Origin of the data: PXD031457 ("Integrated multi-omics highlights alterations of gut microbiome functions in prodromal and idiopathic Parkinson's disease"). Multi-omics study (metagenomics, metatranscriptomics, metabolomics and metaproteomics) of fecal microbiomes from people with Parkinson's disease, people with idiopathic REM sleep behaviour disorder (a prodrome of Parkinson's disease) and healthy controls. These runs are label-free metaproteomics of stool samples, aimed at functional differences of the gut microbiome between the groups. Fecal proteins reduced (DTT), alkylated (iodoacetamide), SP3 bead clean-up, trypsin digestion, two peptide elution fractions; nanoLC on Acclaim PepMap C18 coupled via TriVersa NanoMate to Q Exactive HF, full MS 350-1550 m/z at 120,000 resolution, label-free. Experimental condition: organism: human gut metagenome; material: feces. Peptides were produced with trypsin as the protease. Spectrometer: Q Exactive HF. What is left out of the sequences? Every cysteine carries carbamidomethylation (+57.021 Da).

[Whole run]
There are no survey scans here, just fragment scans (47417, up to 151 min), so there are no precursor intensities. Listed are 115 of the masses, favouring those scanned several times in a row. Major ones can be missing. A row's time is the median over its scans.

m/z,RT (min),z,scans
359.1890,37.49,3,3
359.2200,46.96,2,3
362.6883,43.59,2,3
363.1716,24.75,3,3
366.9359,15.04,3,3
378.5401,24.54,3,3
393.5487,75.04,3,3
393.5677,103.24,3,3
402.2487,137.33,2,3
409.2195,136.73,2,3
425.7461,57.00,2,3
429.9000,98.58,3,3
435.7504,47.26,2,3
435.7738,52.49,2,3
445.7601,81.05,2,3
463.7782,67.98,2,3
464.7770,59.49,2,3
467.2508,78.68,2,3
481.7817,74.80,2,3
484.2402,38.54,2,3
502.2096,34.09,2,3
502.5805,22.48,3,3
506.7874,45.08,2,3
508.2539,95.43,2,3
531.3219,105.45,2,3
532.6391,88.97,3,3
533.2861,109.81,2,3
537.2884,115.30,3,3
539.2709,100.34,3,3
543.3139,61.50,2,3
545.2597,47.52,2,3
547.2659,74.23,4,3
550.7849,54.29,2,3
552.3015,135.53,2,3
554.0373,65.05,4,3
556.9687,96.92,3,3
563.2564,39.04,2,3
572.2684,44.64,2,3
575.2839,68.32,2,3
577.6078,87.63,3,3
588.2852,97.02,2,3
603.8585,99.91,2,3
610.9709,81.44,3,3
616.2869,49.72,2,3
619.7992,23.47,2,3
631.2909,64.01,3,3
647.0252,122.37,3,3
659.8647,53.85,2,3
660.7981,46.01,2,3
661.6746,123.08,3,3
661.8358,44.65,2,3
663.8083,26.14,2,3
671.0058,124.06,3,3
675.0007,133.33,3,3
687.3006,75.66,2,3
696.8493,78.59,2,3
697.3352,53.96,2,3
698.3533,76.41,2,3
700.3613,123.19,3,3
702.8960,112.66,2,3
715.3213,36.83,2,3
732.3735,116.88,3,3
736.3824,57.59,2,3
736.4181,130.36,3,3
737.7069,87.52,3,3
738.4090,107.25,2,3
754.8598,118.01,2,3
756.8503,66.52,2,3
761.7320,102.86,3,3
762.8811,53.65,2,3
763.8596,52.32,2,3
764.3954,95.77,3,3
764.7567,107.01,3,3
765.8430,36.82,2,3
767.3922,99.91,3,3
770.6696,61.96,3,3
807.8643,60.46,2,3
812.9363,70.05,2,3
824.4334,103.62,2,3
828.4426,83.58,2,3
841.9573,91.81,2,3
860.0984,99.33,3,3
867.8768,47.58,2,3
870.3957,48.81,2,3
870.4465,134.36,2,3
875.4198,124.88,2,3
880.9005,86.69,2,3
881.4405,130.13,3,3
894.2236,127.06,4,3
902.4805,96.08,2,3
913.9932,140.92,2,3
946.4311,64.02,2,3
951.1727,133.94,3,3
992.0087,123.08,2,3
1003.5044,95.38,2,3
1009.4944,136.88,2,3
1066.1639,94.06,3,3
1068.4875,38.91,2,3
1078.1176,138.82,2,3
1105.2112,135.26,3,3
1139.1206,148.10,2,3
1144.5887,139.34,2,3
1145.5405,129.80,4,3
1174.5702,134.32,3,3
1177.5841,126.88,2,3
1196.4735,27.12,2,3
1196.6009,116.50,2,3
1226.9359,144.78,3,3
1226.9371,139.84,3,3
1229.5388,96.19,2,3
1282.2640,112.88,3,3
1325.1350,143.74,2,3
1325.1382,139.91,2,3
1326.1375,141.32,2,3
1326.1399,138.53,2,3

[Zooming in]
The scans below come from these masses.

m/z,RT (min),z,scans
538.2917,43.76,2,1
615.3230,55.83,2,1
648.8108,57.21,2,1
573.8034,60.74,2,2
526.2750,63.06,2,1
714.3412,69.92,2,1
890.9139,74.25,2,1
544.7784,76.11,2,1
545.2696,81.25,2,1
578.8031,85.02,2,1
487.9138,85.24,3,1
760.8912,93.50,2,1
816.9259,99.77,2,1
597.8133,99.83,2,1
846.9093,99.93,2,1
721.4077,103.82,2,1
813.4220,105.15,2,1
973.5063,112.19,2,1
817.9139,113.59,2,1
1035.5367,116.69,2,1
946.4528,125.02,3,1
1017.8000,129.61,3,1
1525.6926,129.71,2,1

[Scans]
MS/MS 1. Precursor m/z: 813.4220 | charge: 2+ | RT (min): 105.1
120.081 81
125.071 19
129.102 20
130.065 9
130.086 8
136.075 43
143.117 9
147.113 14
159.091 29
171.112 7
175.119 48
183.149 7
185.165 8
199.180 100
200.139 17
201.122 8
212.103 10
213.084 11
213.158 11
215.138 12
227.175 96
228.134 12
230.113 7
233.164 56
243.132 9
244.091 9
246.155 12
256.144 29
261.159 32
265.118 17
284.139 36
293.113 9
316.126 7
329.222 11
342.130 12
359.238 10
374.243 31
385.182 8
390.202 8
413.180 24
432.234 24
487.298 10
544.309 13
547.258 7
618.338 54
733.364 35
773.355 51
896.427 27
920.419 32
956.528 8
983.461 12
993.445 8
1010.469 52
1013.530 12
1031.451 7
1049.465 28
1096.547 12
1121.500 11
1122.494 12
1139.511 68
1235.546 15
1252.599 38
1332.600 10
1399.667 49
Hits:
* IIFLENYDMQLAR	0.99
Peak labels: 199.18 (a2), 227.18 (b2), 120.08 (F immonium), 1139.51 (y9), 233.16 (int. IF-CO), 618.34 (y5), 1010.47 (y8), 1399.67 (y11), 175.12 (y1), 136.08 (Y immonium), 1252.60 (y10), 733.36 (y6), 261.16 (int. IF), 374.24 (b3), 896.43 (y7), 215.14 (int. LE-CO), 1122.49 (y9-NH3), 246.16 (y2), 1121.50 (y9-H2O), 359.24 (y3), 487.30 (y4), 243.13 (int. LE), 244.09 (int. EN), 993.45 (y8-NH3), 390.20 (int. FLE)

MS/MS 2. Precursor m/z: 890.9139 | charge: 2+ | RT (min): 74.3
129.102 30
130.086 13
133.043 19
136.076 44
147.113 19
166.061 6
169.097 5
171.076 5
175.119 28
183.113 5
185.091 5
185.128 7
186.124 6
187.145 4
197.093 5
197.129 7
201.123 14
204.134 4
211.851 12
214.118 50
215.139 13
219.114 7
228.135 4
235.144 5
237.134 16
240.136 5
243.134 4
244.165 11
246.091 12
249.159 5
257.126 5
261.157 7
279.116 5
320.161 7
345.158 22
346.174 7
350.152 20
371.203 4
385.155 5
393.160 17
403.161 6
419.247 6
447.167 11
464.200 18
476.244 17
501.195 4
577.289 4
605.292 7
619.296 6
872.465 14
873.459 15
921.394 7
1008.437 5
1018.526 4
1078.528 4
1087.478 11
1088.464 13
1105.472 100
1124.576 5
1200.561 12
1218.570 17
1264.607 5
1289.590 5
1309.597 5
Hits:
* VNMFALPSSNDESQNK	0.99
Peak labels: 1105.47 (y10), 214.12 (b2), 129.10 (y1-H2O), 345.16 (b3), 350.15 (int. MFA), 147.11 (y1), 393.16 (int. NMF), 476.24 (y4), 1218.57 (y11), 130.09 (y1-NH3), 1088.46 (y10-NH3), 1200.56 (y11-H2O), 246.09 (int. NM), 1087.48 (y10-H2O), 185.13 (int. AL), 261.16 (y2), 605.29 (y5), 921.39 (y8), 219.11 (int. FA), 186.12 (a2), 279.12 (int. MF), 1289.59 (y12), 185.09 (int. PS), 197.09 (b2-NH3), 1008.44 (y9), 501.20 (int. PSSND), 371.20 (y3-H2O)

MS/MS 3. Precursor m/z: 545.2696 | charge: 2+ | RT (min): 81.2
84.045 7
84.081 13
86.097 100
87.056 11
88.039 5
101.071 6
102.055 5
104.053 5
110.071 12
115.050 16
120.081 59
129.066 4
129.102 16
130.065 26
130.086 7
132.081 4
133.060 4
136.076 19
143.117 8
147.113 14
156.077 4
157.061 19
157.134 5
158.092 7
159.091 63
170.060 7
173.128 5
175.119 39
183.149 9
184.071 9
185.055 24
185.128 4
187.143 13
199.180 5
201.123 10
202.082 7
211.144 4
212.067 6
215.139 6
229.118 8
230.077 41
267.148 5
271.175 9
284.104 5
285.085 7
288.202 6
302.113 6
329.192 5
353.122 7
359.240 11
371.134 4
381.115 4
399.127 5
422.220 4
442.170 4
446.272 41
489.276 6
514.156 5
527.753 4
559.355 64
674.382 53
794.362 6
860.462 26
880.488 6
Hits:
* NN(deam)WDLSALR	0.85
* N(deam)NWDLSALR	0.15
Positional isomers that this scan does not fully resolve.
Peak labels for the first candidate: 86.10 (L/I immonium), 559.36 (y5), 159.09 (W immonium), 674.38 (y6), 230.08 (b2), 446.27 (y4), 175.12 (y1), 860.46 (y7), 359.24 (y3), 87.06 (a1), 201.12 (int. LS), 271.18 (y2-NH3), 229.12 (int. DL), 158.09 (y1-NH3), 202.08 (a2), 212.07 (b2-H2O), 288.20 (y2), 302.11 (int. N(deam)W), 399.13 (b3-NH3), 157.13 (int. AL-CO), 514.16 (b4-NH3), 173.13 (int. LS-CO), 88.04 (D immonium), 422.22 (y7-NH3++), 185.13 (int. AL)

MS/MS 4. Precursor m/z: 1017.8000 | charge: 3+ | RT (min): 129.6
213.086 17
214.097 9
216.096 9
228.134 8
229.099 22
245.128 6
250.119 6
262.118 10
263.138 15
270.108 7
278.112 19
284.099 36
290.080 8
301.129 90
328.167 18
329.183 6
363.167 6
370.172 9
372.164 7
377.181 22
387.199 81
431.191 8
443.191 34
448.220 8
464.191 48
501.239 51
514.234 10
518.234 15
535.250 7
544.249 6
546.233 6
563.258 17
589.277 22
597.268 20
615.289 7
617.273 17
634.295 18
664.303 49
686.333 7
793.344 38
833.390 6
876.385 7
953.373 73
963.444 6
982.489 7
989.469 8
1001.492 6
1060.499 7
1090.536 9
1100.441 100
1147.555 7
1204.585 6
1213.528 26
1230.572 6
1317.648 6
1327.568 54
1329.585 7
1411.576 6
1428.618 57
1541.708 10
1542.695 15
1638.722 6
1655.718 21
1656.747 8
Hits:
* WNYVAPMVDATFNLTNLFCEYNPDR picked at isotope +1	0.99
Peak labels: 1100.44 (y8), 301.13 (b2), 387.20 (y3), 953.37 (y7), 1428.62 (y11), 1327.57 (y10), 501.24 (y4), 664.30 (y5), 464.19 (b3), 793.34 (y6), 284.10 (b2-NH3), 443.19 (int. PMVD), 1213.53 (y9), 377.18 (int. NYV), 229.10 (int. PM), 278.11 (int. NY), 328.17 (int. PMV), 634.30 (b5), 617.27 (b5-NH3), 213.09 (int. PD), 563.26 (b4), 263.14 (int. YV), 514.23 (int. PMVDA), 262.12 (int. FN), 1541.71 (y12), 216.10 (int. TN), 370.17 (y3-NH3), 290.08 (int. CE), 228.13 (int. NL), 448.22 (int. NYVA), 1638.72 (y13-NH3), 546.23 (b4-NH3), 329.18 (int. NLT), 363.17 (int. TFN), 250.12 (int. NY-CO), 1411.58 (y11-NH3)

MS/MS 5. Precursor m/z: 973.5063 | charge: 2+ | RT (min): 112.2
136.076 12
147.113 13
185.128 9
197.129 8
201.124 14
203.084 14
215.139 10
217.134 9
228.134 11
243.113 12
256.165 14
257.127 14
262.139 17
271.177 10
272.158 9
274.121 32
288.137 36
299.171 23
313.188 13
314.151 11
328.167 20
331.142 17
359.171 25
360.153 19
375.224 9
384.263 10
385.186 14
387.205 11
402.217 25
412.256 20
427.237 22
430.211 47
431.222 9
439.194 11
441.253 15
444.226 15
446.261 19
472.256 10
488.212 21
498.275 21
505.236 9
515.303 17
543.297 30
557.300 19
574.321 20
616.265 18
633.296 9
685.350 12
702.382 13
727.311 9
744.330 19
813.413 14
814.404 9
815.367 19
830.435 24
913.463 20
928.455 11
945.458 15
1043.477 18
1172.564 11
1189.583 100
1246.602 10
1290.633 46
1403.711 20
Hits:
* GVMAALLTPFDQQQALDK	0.99
Peak labels: 1189.58 (y10), 430.21 (b5), 1290.63 (y11), 288.14 (b3), 274.12 (int. MAA), 543.30 (b6), 359.17 (b4), 402.22 (a5), 830.44 (y7), 488.21 (int. PFDQ), 574.32 (y5), 1403.71 (y12), 360.15 (int. PFD), 744.33 (int. PFDQQQ), 446.26 (y4), 557.30 (y5-NH3), 515.30 (a6), 262.14 (y2), 945.46 (y8), 813.41 (y7-NH3), 256.17 (int. AAL), 203.08 (int. MA), 313.19 (int. QAL), 702.38 (y6), 147.11 (y1), 685.35 (y6-NH3), 1172.56 (y10-NH3), 387.21 (int. MAAL), 215.14 (int. LT), 375.22 (y3), 185.13 (int. AL), 197.13 (int. LT-H2O)

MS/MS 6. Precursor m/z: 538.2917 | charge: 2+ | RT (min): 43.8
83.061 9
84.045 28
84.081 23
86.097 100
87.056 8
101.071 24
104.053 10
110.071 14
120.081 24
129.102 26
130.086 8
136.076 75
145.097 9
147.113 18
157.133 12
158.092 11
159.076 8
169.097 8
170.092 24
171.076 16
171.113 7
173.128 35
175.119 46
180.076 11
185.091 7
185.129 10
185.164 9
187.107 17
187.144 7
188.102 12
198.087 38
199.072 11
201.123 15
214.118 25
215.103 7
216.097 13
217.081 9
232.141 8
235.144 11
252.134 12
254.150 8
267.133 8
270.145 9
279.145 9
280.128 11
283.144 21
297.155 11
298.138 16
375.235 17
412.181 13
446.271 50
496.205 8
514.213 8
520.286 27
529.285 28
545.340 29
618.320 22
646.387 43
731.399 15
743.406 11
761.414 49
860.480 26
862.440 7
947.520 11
Hits:
* QSVESVASIR	0.99
Peak labels: 86.10 (L/I immonium), 446.27 (y4), 761.41 (y7), 175.12 (y1), 198.09 (b2-H2O), 173.13 (int. SI-CO), 545.34 (y5), 529.29 (prec-H2O++), 84.05 (E-H2O immonium), 860.48 (y8), 101.07 (a1), 375.24 (y3), 187.11 (int. SV), 298.14 (b3-NH3), 201.12 (int. SI), 216.10 (b2), 188.10 (a2), 947.52 (y9), 297.16 (b3-H2O), 743.41 (y7-H2O), 199.07 (b2-NH3), 158.09 (y1-NH3), 217.08 (int. ES), 514.21 (b5-NH3), 169.10 (int. SV-H2O), 159.08 (int. AS), 171.11 (int. VA)

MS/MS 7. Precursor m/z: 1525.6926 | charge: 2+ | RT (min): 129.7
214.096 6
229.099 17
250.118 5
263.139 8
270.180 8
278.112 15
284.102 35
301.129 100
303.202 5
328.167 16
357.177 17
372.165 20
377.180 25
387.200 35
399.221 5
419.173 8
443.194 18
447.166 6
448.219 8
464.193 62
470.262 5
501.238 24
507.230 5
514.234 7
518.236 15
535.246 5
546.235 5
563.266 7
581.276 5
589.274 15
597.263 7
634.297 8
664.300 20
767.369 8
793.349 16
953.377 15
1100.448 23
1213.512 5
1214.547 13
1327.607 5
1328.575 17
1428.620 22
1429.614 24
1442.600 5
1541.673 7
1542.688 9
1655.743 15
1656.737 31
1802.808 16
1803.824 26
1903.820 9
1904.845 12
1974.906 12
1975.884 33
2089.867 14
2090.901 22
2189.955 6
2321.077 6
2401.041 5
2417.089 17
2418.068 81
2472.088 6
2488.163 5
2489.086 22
Hits:
* WNYVAPMVDATFNLTNLFCEYNPDR	0.99
Peak labels: 301.13 (b2), 464.19 (b3), 387.20 (y3), 284.10 (b2-NH3), 1803.82 (y14 isotope), 377.18 (int. NYV), 1429.61 (y11 isotope), 501.24 (y4), 1100.45 (y8), 1428.62 (y11), 664.30 (y5), 443.19 (int. PMVD), 2417.09 (y20), 229.10 (int. PM), 328.17 (int. PMV), 1802.81 (y14), 793.35 (y6), 278.11 (int. NY), 1655.74 (y13), 953.38 (y7), 1974.91 (y16), 634.30 (b5), 448.22 (int. NYVA), 263.14 (int. YV), 563.27 (b4), 514.23 (int. PMVDA), 447.17 (b3-NH3), 2488.16 (y21), 250.12 (int. NY-CO), 546.24 (b4-NH3), 1213.51 (y9)

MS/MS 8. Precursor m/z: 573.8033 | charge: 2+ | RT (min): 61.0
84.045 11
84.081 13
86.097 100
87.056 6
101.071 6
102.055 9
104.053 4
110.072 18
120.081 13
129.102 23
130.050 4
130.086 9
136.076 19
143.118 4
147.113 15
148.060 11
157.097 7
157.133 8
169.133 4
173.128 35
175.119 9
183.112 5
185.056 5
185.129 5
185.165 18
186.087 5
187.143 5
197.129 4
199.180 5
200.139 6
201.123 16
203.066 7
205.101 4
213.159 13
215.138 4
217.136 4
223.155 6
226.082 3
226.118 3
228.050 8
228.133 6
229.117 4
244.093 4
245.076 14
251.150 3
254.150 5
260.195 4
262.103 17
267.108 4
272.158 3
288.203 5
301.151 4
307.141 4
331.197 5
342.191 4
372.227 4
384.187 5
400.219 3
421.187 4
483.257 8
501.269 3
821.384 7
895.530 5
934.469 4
Hits: no peptide assigned

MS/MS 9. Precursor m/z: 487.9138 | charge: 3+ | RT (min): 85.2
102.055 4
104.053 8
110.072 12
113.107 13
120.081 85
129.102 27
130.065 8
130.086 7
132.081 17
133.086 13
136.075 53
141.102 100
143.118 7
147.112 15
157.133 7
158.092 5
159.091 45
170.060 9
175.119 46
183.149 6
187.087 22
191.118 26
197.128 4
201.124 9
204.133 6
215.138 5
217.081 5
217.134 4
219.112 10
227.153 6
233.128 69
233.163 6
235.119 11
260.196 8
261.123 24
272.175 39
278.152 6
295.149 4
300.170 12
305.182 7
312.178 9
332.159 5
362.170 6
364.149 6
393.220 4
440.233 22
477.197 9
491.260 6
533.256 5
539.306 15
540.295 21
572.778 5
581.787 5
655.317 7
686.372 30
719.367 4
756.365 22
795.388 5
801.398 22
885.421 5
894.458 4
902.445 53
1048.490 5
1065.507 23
Hits:
* IWPYTDFVQHR	0.98
Peak labels: 120.08 (F immonium), 233.13 (int. PY-CO), 902.45 (y7), 136.08 (Y immonium), 175.12 (y1), 159.09 (W immonium), 272.18 (a2), 686.37 (y5), 261.12 (int. PY), 1065.51 (y8), 440.23 (y3), 801.40 (y6), 539.31 (y4), 300.17 (b2), 110.07 (H immonium), 312.18 (y2), 477.20 (int. PYTD), 364.15 (int. TDF), 362.17 (int. PYT), 885.42 (y7-NH3), 572.78 (y9-H2O++), 158.09 (y1-NH3), 581.79 (y9++), 217.08 (int. TD), 533.26 (y8++), 1048.49 (y8-NH3), 295.15 (y2-NH3)

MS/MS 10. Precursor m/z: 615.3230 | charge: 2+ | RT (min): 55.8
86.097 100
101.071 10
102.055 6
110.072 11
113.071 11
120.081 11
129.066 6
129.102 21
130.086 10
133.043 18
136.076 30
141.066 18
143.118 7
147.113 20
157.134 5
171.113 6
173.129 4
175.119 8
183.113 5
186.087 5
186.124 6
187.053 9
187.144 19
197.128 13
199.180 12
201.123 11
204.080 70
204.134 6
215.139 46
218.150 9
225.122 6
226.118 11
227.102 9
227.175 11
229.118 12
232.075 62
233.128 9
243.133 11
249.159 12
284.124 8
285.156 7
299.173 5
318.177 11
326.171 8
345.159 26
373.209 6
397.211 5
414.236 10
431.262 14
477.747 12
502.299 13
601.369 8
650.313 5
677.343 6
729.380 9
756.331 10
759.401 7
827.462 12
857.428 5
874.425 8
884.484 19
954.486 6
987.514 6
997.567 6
Hits:
* EILDAEQLNGK	0.50
* ELLDAEQLNGK	0.50
Leucine and isoleucine cannot be told apart here.
Peak labels for the first candidate: 86.10 (L/I immonium), 215.14 (a2), 129.10 (y1-H2O), 147.11 (y1), 431.26 (y4), 243.13 (b2), 318.18 (y3), 101.07 (Q immonium), 130.09 (y1-NH3), 414.24 (y4-NH3), 874.43 (y8), 759.40 (y7), 285.16 (int. LNG), 102.06 (a1), 204.13 (y2), 225.12 (b2-H2O), 987.51 (y9), 186.12 (y2-H2O)

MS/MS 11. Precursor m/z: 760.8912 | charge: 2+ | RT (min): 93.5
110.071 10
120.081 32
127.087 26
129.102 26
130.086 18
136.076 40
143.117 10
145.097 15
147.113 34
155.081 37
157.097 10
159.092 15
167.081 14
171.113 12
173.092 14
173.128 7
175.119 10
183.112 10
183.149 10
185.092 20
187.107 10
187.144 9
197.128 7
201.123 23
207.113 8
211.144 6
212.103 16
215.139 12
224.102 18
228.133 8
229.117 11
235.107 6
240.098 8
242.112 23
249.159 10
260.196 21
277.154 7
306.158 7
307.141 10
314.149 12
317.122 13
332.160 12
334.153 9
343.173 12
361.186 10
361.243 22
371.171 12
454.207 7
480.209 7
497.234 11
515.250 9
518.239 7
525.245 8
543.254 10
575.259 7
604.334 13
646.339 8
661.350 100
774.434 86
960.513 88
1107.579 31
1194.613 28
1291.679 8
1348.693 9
Hits:
* ATGPSFWLGNETLK	0.99
Peak labels: 661.35 (y6), 960.51 (y8), 774.43 (y7), 155.08 (b2-H2O), 147.11 (y1), 120.08 (F immonium), 1107.58 (y9), 1194.61 (y10), 129.10 (y1-H2O), 242.11 (int. GPS), 361.24 (y3), 260.20 (y2), 185.09 (int. PS), 130.09 (y1-NH3), 224.10 (int. GPS-H2O), 212.10 (b3-H2O), 159.09 (W immonium), 145.10 (a2), 167.08 (int. PS-H2O), 173.09 (b2), 604.33 (y5), 332.16 (int. PSF), 314.15 (int. PSF-H2O), 171.11 (int. LG), 215.14 (int. TL), 157.10 (int. PS-CO), 543.25 (b6-H2O), 143.12 (int. LG-CO), 334.15 (int. FW), 187.14 (int. TL-CO), 1348.69 (y12), 207.11 (int. SF-CO), 646.34 (y11++), 518.24 (int. PSFW), 197.13 (int. TL-H2O), 306.16 (int. FW-CO), 235.11 (int. SF)

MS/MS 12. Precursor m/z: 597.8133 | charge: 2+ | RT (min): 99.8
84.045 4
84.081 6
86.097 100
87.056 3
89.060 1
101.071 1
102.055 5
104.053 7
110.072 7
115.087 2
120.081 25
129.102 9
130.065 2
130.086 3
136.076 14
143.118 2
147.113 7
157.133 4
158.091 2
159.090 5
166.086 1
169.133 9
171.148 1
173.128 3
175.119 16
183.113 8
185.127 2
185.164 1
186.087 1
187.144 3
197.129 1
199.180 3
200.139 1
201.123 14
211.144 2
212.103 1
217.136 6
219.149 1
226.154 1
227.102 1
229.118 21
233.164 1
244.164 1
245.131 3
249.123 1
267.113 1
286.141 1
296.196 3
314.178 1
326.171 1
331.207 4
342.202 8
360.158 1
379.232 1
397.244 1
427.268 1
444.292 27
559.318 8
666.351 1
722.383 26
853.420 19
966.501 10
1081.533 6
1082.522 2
Hits:
* LDLMYDLGVR	0.99
Peak labels: 86.10 (L/I immonium), 444.29 (y4), 722.38 (y6), 229.12 (b2), 853.42 (y7), 175.12 (y1), 201.12 (a2), 136.08 (Y immonium), 966.50 (y8), 559.32 (y5), 342.20 (b3), 104.05 (M immonium), 217.14 (int. LM-CO), 1081.53 (y9), 331.21 (y3), 245.13 (int. LM), 158.09 (y1-NH3), 427.27 (y4-NH3), 360.16 (int. DLM), 286.14 (int. DLG), 314.18 (y3-NH3)

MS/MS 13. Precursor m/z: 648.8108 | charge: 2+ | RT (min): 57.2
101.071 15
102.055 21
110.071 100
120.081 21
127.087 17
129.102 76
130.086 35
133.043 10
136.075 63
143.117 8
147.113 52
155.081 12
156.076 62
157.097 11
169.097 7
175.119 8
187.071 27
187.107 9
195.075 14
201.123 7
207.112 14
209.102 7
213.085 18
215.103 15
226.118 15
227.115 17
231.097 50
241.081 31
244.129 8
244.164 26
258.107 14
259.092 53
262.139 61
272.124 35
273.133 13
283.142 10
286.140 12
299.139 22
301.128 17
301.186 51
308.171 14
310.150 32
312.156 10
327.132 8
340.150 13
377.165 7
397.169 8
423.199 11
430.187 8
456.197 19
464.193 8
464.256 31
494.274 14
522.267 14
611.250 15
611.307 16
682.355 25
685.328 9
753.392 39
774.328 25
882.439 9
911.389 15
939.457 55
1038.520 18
Hits:
* EEVGEAAFYGPK	0.99
Peak labels: 129.10 (y1-H2O), 136.08 (Y immonium), 939.46 (y9), 259.09 (b2), 147.11 (y1), 301.19 (y3), 231.10 (a2), 753.39 (y7), 130.09 (y1-NH3), 272.12 (int. EAA), 241.08 (b2-H2O), 187.07 (int. GE), 244.16 (y2), 682.36 (y6), 120.08 (F immonium), 102.06 (a1), 1038.52 (y10), 127.09 (int. GP-CO), 258.11 (int. GEA), 340.15 (b3-H2O), 286.14 (int. EVG), 155.08 (int. GP), 157.10 (int. VG), 882.44 (y8), 397.17 (b4-H2O)

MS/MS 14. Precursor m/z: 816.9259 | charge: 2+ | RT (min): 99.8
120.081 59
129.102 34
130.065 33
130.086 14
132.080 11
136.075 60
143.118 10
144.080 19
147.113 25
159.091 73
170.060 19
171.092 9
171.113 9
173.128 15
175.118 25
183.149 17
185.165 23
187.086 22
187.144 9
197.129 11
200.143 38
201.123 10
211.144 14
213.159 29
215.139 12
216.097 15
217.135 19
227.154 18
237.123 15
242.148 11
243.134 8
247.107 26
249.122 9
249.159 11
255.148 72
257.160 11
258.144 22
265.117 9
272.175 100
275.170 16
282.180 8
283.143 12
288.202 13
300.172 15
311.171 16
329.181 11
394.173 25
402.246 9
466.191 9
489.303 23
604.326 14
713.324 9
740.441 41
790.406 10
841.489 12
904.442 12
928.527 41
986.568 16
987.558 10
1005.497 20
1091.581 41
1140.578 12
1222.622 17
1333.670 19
Hits:
* WLGGTLTNWS(fo)TIQK	0.85
Peak labels: 272.18 (a2), 159.09 (W immonium), 129.10 (y1-H2O), 147.11 (y1), 489.30 (y4), 258.14 (y2-NH3), 1005.50 (y8), 1333.67 (y12), 275.17 (y2), 311.17 (int. LTN-H2O), 300.17 (b2), 216.10 (int. GGT), 130.09 (y1-NH3), 604.33 (y5), 904.44 (y7), 257.16 (y2-H2O), 329.18 (int. LTN), 790.41 (y6)

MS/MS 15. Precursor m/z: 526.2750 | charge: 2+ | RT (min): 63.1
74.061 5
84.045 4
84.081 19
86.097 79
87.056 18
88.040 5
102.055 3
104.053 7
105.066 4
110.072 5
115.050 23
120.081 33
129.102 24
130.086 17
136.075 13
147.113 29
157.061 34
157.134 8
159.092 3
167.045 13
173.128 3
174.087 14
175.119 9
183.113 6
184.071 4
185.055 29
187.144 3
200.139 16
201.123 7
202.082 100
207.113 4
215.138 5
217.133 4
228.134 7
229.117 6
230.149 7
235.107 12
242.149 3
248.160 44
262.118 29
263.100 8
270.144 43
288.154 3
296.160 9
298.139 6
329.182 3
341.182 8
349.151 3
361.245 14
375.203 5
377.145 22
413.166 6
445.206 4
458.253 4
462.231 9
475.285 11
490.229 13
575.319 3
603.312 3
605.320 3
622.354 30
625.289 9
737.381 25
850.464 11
Hits:
* SNLDFNITK	0.99
Peak labels: 202.08 (b2), 86.10 (L/I immonium), 248.16 (y2), 120.08 (F immonium), 622.35 (y5), 185.06 (b2-NH3), 147.11 (y1), 262.12 (int. FN), 737.38 (y6), 129.10 (y1-H2O), 377.15 (int. DFN), 84.08 (K-NH3 immonium), 87.06 (N immonium), 130.09 (y1-NH3), 200.14 (int. NL-CO), 174.09 (a2), 361.25 (y3), 490.23 (int. NLDF), 235.11 (int. DF-CO), 475.29 (y4), 850.46 (y7), 263.10 (int. DF), 228.13 (int. NL), 230.15 (y2-H2O), 201.12 (int. LD-CO), 229.12 (int. LD), 298.14 (b3-NH3), 413.17 (b4-NH3), 215.14 (int. IT), 88.04 (D immonium), 375.20 (int. FNI), 74.06 (T immonium), 184.07 (b2-H2O), 329.18 (int. NIT), 187.14 (int. IT-CO)

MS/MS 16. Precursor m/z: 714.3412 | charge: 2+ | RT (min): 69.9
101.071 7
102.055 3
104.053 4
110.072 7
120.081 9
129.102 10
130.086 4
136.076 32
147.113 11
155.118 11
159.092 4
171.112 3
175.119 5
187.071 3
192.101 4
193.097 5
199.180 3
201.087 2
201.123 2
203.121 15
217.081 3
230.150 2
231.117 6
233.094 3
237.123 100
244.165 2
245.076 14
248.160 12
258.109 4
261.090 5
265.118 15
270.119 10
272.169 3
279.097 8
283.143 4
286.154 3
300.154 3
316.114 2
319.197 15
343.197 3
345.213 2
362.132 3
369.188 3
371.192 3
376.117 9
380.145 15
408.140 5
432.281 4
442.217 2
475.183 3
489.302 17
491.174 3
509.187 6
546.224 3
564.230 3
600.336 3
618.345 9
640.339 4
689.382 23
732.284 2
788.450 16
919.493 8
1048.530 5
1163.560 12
Hits:
* TYDEMVAEGLATK	0.99
Peak labels: 237.12 (a2), 136.08 (Y immonium), 689.38 (y7), 489.30 (y5), 788.45 (y8), 203.12 (int. MV-CO), 380.15 (b3), 319.20 (y3), 265.12 (b2), 245.08 (int. DE), 1163.56 (y11), 248.16 (y2), 147.11 (y1), 129.10 (y1-H2O), 376.12 (int. DEM), 618.35 (y6), 279.10 (int. YD), 919.49 (y9), 509.19 (b4), 231.12 (int. MV), 408.14 (int. YDE), 1048.53 (y10), 261.09 (int. EM), 130.09 (y1-NH3), 258.11 (int. AEG), 104.05 (M immonium), 432.28 (y4), 371.19 (int. AEGL), 233.09 (int. EM-CO), 171.11 (int. VA), 343.20 (int. GLAT), 475.18 (int. DEMV), 187.07 (int. EG), 300.15 (int. VAE), 600.34 (y6-H2O), 217.08 (int. DE-CO), 362.13 (b3-H2O), 491.17 (b4-H2O), 102.06 (E immonium), 230.15 (y2-H2O), 201.09 (int. AE)

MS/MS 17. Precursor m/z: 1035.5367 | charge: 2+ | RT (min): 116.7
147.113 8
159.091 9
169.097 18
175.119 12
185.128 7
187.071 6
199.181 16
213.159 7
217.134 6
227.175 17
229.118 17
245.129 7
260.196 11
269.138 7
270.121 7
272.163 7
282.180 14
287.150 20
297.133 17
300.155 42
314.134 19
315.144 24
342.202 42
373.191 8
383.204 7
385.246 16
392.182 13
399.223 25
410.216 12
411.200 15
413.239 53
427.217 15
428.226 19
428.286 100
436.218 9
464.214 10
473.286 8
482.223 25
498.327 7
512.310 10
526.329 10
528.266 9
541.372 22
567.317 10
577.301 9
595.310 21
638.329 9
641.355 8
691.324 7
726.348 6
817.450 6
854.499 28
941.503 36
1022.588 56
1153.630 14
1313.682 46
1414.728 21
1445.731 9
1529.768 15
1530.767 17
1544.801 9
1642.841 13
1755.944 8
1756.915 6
Hits:
* QWIIDTPFQPELENAIR	0.99
Peak labels: 1313.68 (y11), 342.20 (int. IID), 941.50 (y8), 315.14 (b2), 1414.73 (y12), 287.15 (a2), 314.13 (int. DTP), 428.23 (b3), 1530.77 (y13 isotope), 297.13 (b2-H2O), 411.20 (b3-NH3), 427.22 (int. IDTP), 1529.77 (y13), 1642.84 (y14), 410.22 (b3-H2O), 175.12 (y1), 638.33 (b5-H2O), 159.09 (W immonium), 473.29 (y4)

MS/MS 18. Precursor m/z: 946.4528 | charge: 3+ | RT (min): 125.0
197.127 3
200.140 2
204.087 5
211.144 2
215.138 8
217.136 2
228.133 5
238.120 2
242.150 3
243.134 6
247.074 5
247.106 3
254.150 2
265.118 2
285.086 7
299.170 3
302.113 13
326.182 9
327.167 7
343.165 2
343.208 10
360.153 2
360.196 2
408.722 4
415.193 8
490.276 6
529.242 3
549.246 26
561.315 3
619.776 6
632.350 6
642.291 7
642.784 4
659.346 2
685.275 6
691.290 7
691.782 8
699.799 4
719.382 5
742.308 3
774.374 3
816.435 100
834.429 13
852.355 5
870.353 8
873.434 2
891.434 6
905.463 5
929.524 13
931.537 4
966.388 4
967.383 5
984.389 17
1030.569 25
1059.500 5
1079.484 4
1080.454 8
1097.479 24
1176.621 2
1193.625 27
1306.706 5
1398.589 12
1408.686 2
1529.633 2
Hits:
* TPGADDQGGANLWDMIYTLPSAAFPAR picked at isotope +2	0.98
Peak labels: 816.44 (y8), 1193.63 (y11), 1030.57 (y10), 1097.48 (b12), 984.39 (b11), 929.52 (y9), 302.11 (int. WD), 1398.59 (b14), 343.21 (y3), 326.18 (y3-NH3), 1080.45 (b12-NH3), 215.14 (int. TL), 415.19 (int. LWD), 870.35 (b10), 327.17 (b4), 685.28 (b7), 490.28 (y4), 632.35 (y6), 967.38 (b11-NH3), 247.07 (int. DM), 1306.71 (y12), 719.38 (y7), 228.13 (a3), 852.36 (b10-H2O), 408.72 (y8++), 1079.48 (b12-H2O), 966.39 (b11-H2O), 299.17 (a4), 529.24 (int. NLWD), 561.32 (y5), 247.11 (int. YT-H2O), 197.13 (int. TL-H2O), 742.31 (b8), 360.20 (y7++), 1529.63 (b15), 1176.62 (y11-NH3), 238.12 (b3-H2O), 265.12 (int. YT), 211.14 (int. LP)

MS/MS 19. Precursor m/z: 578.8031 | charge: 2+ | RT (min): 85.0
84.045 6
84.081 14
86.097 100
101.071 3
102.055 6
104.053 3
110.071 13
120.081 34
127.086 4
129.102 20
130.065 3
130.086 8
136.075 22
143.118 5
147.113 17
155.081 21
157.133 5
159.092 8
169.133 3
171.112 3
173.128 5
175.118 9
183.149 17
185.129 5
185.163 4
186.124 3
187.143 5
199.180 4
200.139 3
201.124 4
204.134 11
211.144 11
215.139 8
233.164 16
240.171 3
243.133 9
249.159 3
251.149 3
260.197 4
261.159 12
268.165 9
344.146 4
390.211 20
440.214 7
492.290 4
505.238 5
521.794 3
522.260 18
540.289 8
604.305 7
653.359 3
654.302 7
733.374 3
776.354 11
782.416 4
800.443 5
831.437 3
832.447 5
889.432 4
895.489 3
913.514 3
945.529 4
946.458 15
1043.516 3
Hits:
* IPGLGDVDWGK	0.99
Peak labels: 86.10 (L/I immonium), 155.08 (int. PG), 390.21 (y3), 129.10 (y1-H2O), 522.26 (y10++), 183.15 (a2), 147.11 (y1), 946.46 (y9), 84.08 (K-NH3 immonium), 211.14 (b2), 776.35 (y7), 204.13 (y2), 268.17 (b3), 130.09 (y1-NH3), 159.09 (W immonium), 604.31 (y5), 440.21 (int. PGLGD), 143.12 (int. GL-CO), 505.24 (y4), 889.43 (y8), 127.09 (int. PG-CO), 1043.52 (y10), 171.11 (int. GL), 186.12 (y2-H2O), 240.17 (a3)

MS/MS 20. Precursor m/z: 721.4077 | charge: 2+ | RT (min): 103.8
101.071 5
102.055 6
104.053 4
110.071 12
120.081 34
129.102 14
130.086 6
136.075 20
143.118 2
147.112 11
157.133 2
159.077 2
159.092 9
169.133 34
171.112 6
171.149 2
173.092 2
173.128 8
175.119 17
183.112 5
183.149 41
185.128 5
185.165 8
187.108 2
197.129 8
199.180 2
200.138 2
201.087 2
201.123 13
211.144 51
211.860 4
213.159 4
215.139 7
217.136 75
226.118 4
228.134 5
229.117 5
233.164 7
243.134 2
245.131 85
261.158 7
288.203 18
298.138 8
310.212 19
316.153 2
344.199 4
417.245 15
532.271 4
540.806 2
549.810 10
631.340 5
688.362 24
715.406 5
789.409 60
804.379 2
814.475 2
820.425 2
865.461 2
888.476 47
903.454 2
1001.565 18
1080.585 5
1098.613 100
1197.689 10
Hits:
* IMVPLVTGVDELR	0.99
Peak labels: 1098.61 (y10), 245.13 (b2), 217.14 (a2), 789.41 (y7), 211.14 (int. PL), 888.48 (y8), 183.15 (int. PL-CO), 169.13 (int. VP-CO), 688.36 (y6), 310.21 (int. VPL), 1001.57 (y9), 288.20 (y2), 175.12 (y1), 417.25 (y3), 201.12 (int. VT), 1197.69 (y11), 549.81 (y10++), 173.13 (int. VT-CO), 197.13 (int. VP), 185.17 (int. LV-CO), 215.14 (int. EL-CO), 102.06 (E immonium), 183.11 (int. VT-H2O), 631.34 (y5), 532.27 (y4), 213.16 (int. LV), 104.05 (M immonium), 344.20 (b3), 159.08 (int. TG), 243.13 (int. EL), 540.81 (y10-H2O++)

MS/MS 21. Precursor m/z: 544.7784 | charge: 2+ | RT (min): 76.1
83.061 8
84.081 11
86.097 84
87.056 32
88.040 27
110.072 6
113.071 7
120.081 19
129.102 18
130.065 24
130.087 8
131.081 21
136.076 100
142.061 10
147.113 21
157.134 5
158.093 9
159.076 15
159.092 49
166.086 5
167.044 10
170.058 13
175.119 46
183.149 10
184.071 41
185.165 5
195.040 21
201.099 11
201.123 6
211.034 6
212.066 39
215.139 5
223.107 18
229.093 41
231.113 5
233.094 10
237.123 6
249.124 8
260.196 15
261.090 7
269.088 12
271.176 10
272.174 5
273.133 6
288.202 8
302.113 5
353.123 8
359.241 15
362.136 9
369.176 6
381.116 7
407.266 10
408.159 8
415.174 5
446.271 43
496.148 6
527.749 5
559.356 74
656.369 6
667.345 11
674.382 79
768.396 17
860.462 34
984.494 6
Compared with scan 3, this peptide measures about 0.98 Da lighter. Shared peaks include scan 3's y1, y2, y3, y4, y5, y6 and y7. Shifted by that mass: scan 3's b2 to 229.09.
Hits:
* NNWDLSALR	0.99
Peak labels: 86.10 (L/I immonium), 674.38 (y6), 559.36 (y5), 159.09 (W immonium), 175.12 (y1), 446.27 (y4), 229.09 (b2), 212.07 (b2-NH3), 860.46 (y7), 87.06 (a1), 88.04 (D immonium), 131.08 (int. SA-CO), 359.24 (y3), 159.08 (int. SA), 201.10 (a2), 271.18 (y2-NH3), 158.09 (y1-NH3), 288.20 (y2), 201.12 (int. LS), 656.37 (y6-H2O), 415.17 (b3), 302.11 (int. WD)

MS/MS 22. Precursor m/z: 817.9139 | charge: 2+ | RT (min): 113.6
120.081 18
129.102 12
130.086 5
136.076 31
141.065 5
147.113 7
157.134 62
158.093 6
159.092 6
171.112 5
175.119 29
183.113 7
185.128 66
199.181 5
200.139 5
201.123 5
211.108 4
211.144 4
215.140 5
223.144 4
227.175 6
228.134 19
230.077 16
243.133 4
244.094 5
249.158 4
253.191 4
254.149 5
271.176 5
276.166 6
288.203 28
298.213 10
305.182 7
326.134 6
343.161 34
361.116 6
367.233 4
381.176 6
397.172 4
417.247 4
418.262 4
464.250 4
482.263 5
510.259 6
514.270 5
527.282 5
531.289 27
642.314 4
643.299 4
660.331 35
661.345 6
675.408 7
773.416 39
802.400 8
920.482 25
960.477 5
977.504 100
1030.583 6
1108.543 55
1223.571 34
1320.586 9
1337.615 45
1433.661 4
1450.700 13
Hits:
* ALLNDMGFIENELR	0.99
Peak labels: 977.50 (y8), 185.13 (b2), 157.13 (a2), 1108.54 (y9), 1337.62 (y11), 773.42 (y6), 660.33 (y5), 1223.57 (y10), 343.16 (int. LND), 175.12 (y1), 288.20 (y2), 531.29 (y4), 920.48 (y7), 228.13 (int. LN), 120.08 (F immonium), 230.08 (int. ND), 1450.70 (y12), 298.21 (b3), 1320.59 (y11-NH3), 510.26 (b5-NH3), 158.09 (y1-NH3), 227.18 (int. LL), 361.12 (int. NDM), 199.18 (int. LL-CO), 527.28 (b5), 960.48 (y8-NH3), 200.14 (int. LN-CO), 215.14 (int. IE-CO), 271.18 (y2-NH3), 244.09 (int. EN), 417.25 (y3), 642.31 (y5-H2O), 243.13 (int. IE), 643.30 (y5-NH3), 1433.66 (y12-NH3)

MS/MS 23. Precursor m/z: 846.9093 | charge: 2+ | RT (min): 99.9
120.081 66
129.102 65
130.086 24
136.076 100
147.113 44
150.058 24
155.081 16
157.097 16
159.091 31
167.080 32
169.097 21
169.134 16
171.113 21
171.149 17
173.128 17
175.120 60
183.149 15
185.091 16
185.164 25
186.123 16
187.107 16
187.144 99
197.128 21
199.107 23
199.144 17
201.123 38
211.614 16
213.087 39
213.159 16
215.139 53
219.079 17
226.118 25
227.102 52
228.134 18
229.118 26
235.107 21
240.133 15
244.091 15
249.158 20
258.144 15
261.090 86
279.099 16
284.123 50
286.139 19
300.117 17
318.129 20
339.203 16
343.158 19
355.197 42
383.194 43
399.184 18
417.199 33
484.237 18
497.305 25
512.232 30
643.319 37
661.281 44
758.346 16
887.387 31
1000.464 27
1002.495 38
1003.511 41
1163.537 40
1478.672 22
Hits:
* TISDIYIEDASYFR	0.99
Peak labels: 136.08 (Y immonium), 187.14 (a2), 120.08 (F immonium), 175.12 (y1), 215.14 (b2), 1163.54 (y9), 643.32 (y5), 417.20 (b4), 887.39 (y7), 1000.46 (y8), 1478.67 (y12), 197.13 (b2-H2O), 399.18 (b4-H2O), 758.35 (y6)

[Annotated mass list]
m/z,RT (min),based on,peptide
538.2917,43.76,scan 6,QSVESVASIR
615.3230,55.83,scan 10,EILDAEQLNGK (I or L uncertain)
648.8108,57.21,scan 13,EEVGEAAFYGPK
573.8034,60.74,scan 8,unknown
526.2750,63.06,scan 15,SNLDFNITK
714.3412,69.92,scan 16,TYDEMVAEGLATK
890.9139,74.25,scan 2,VNMFALPSSNDESQNK
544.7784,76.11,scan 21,NNWDLSALR
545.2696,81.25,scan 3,NN(deam)WDLSALR (site uncertain)
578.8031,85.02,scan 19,IPGLGDVDWGK
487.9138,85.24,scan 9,IWPYTDFVQHR
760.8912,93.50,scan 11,ATGPSFWLGNETLK
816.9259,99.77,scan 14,WLGGTLTNWS(fo)TIQK
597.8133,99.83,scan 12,LDLMYDLGVR
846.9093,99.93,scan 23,TISDIYIEDASYFR
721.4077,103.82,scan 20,IMVPLVTGVDELR
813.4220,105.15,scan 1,IIFLENYDMQLAR
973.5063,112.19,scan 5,GVMAALLTPFDQQQALDK
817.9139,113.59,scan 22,ALLNDMGFIENELR
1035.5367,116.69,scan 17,QWIIDTPFQPELENAIR
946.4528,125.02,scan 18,TPGADDQGGANLWDMIYTLPSAAFPAR picked at isotope +2
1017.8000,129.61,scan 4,WNYVAPMVDATFNLTNLFCEYNPDR picked at isotope +1
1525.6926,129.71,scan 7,WNYVAPMVDATFNLTNLFCEYNPDR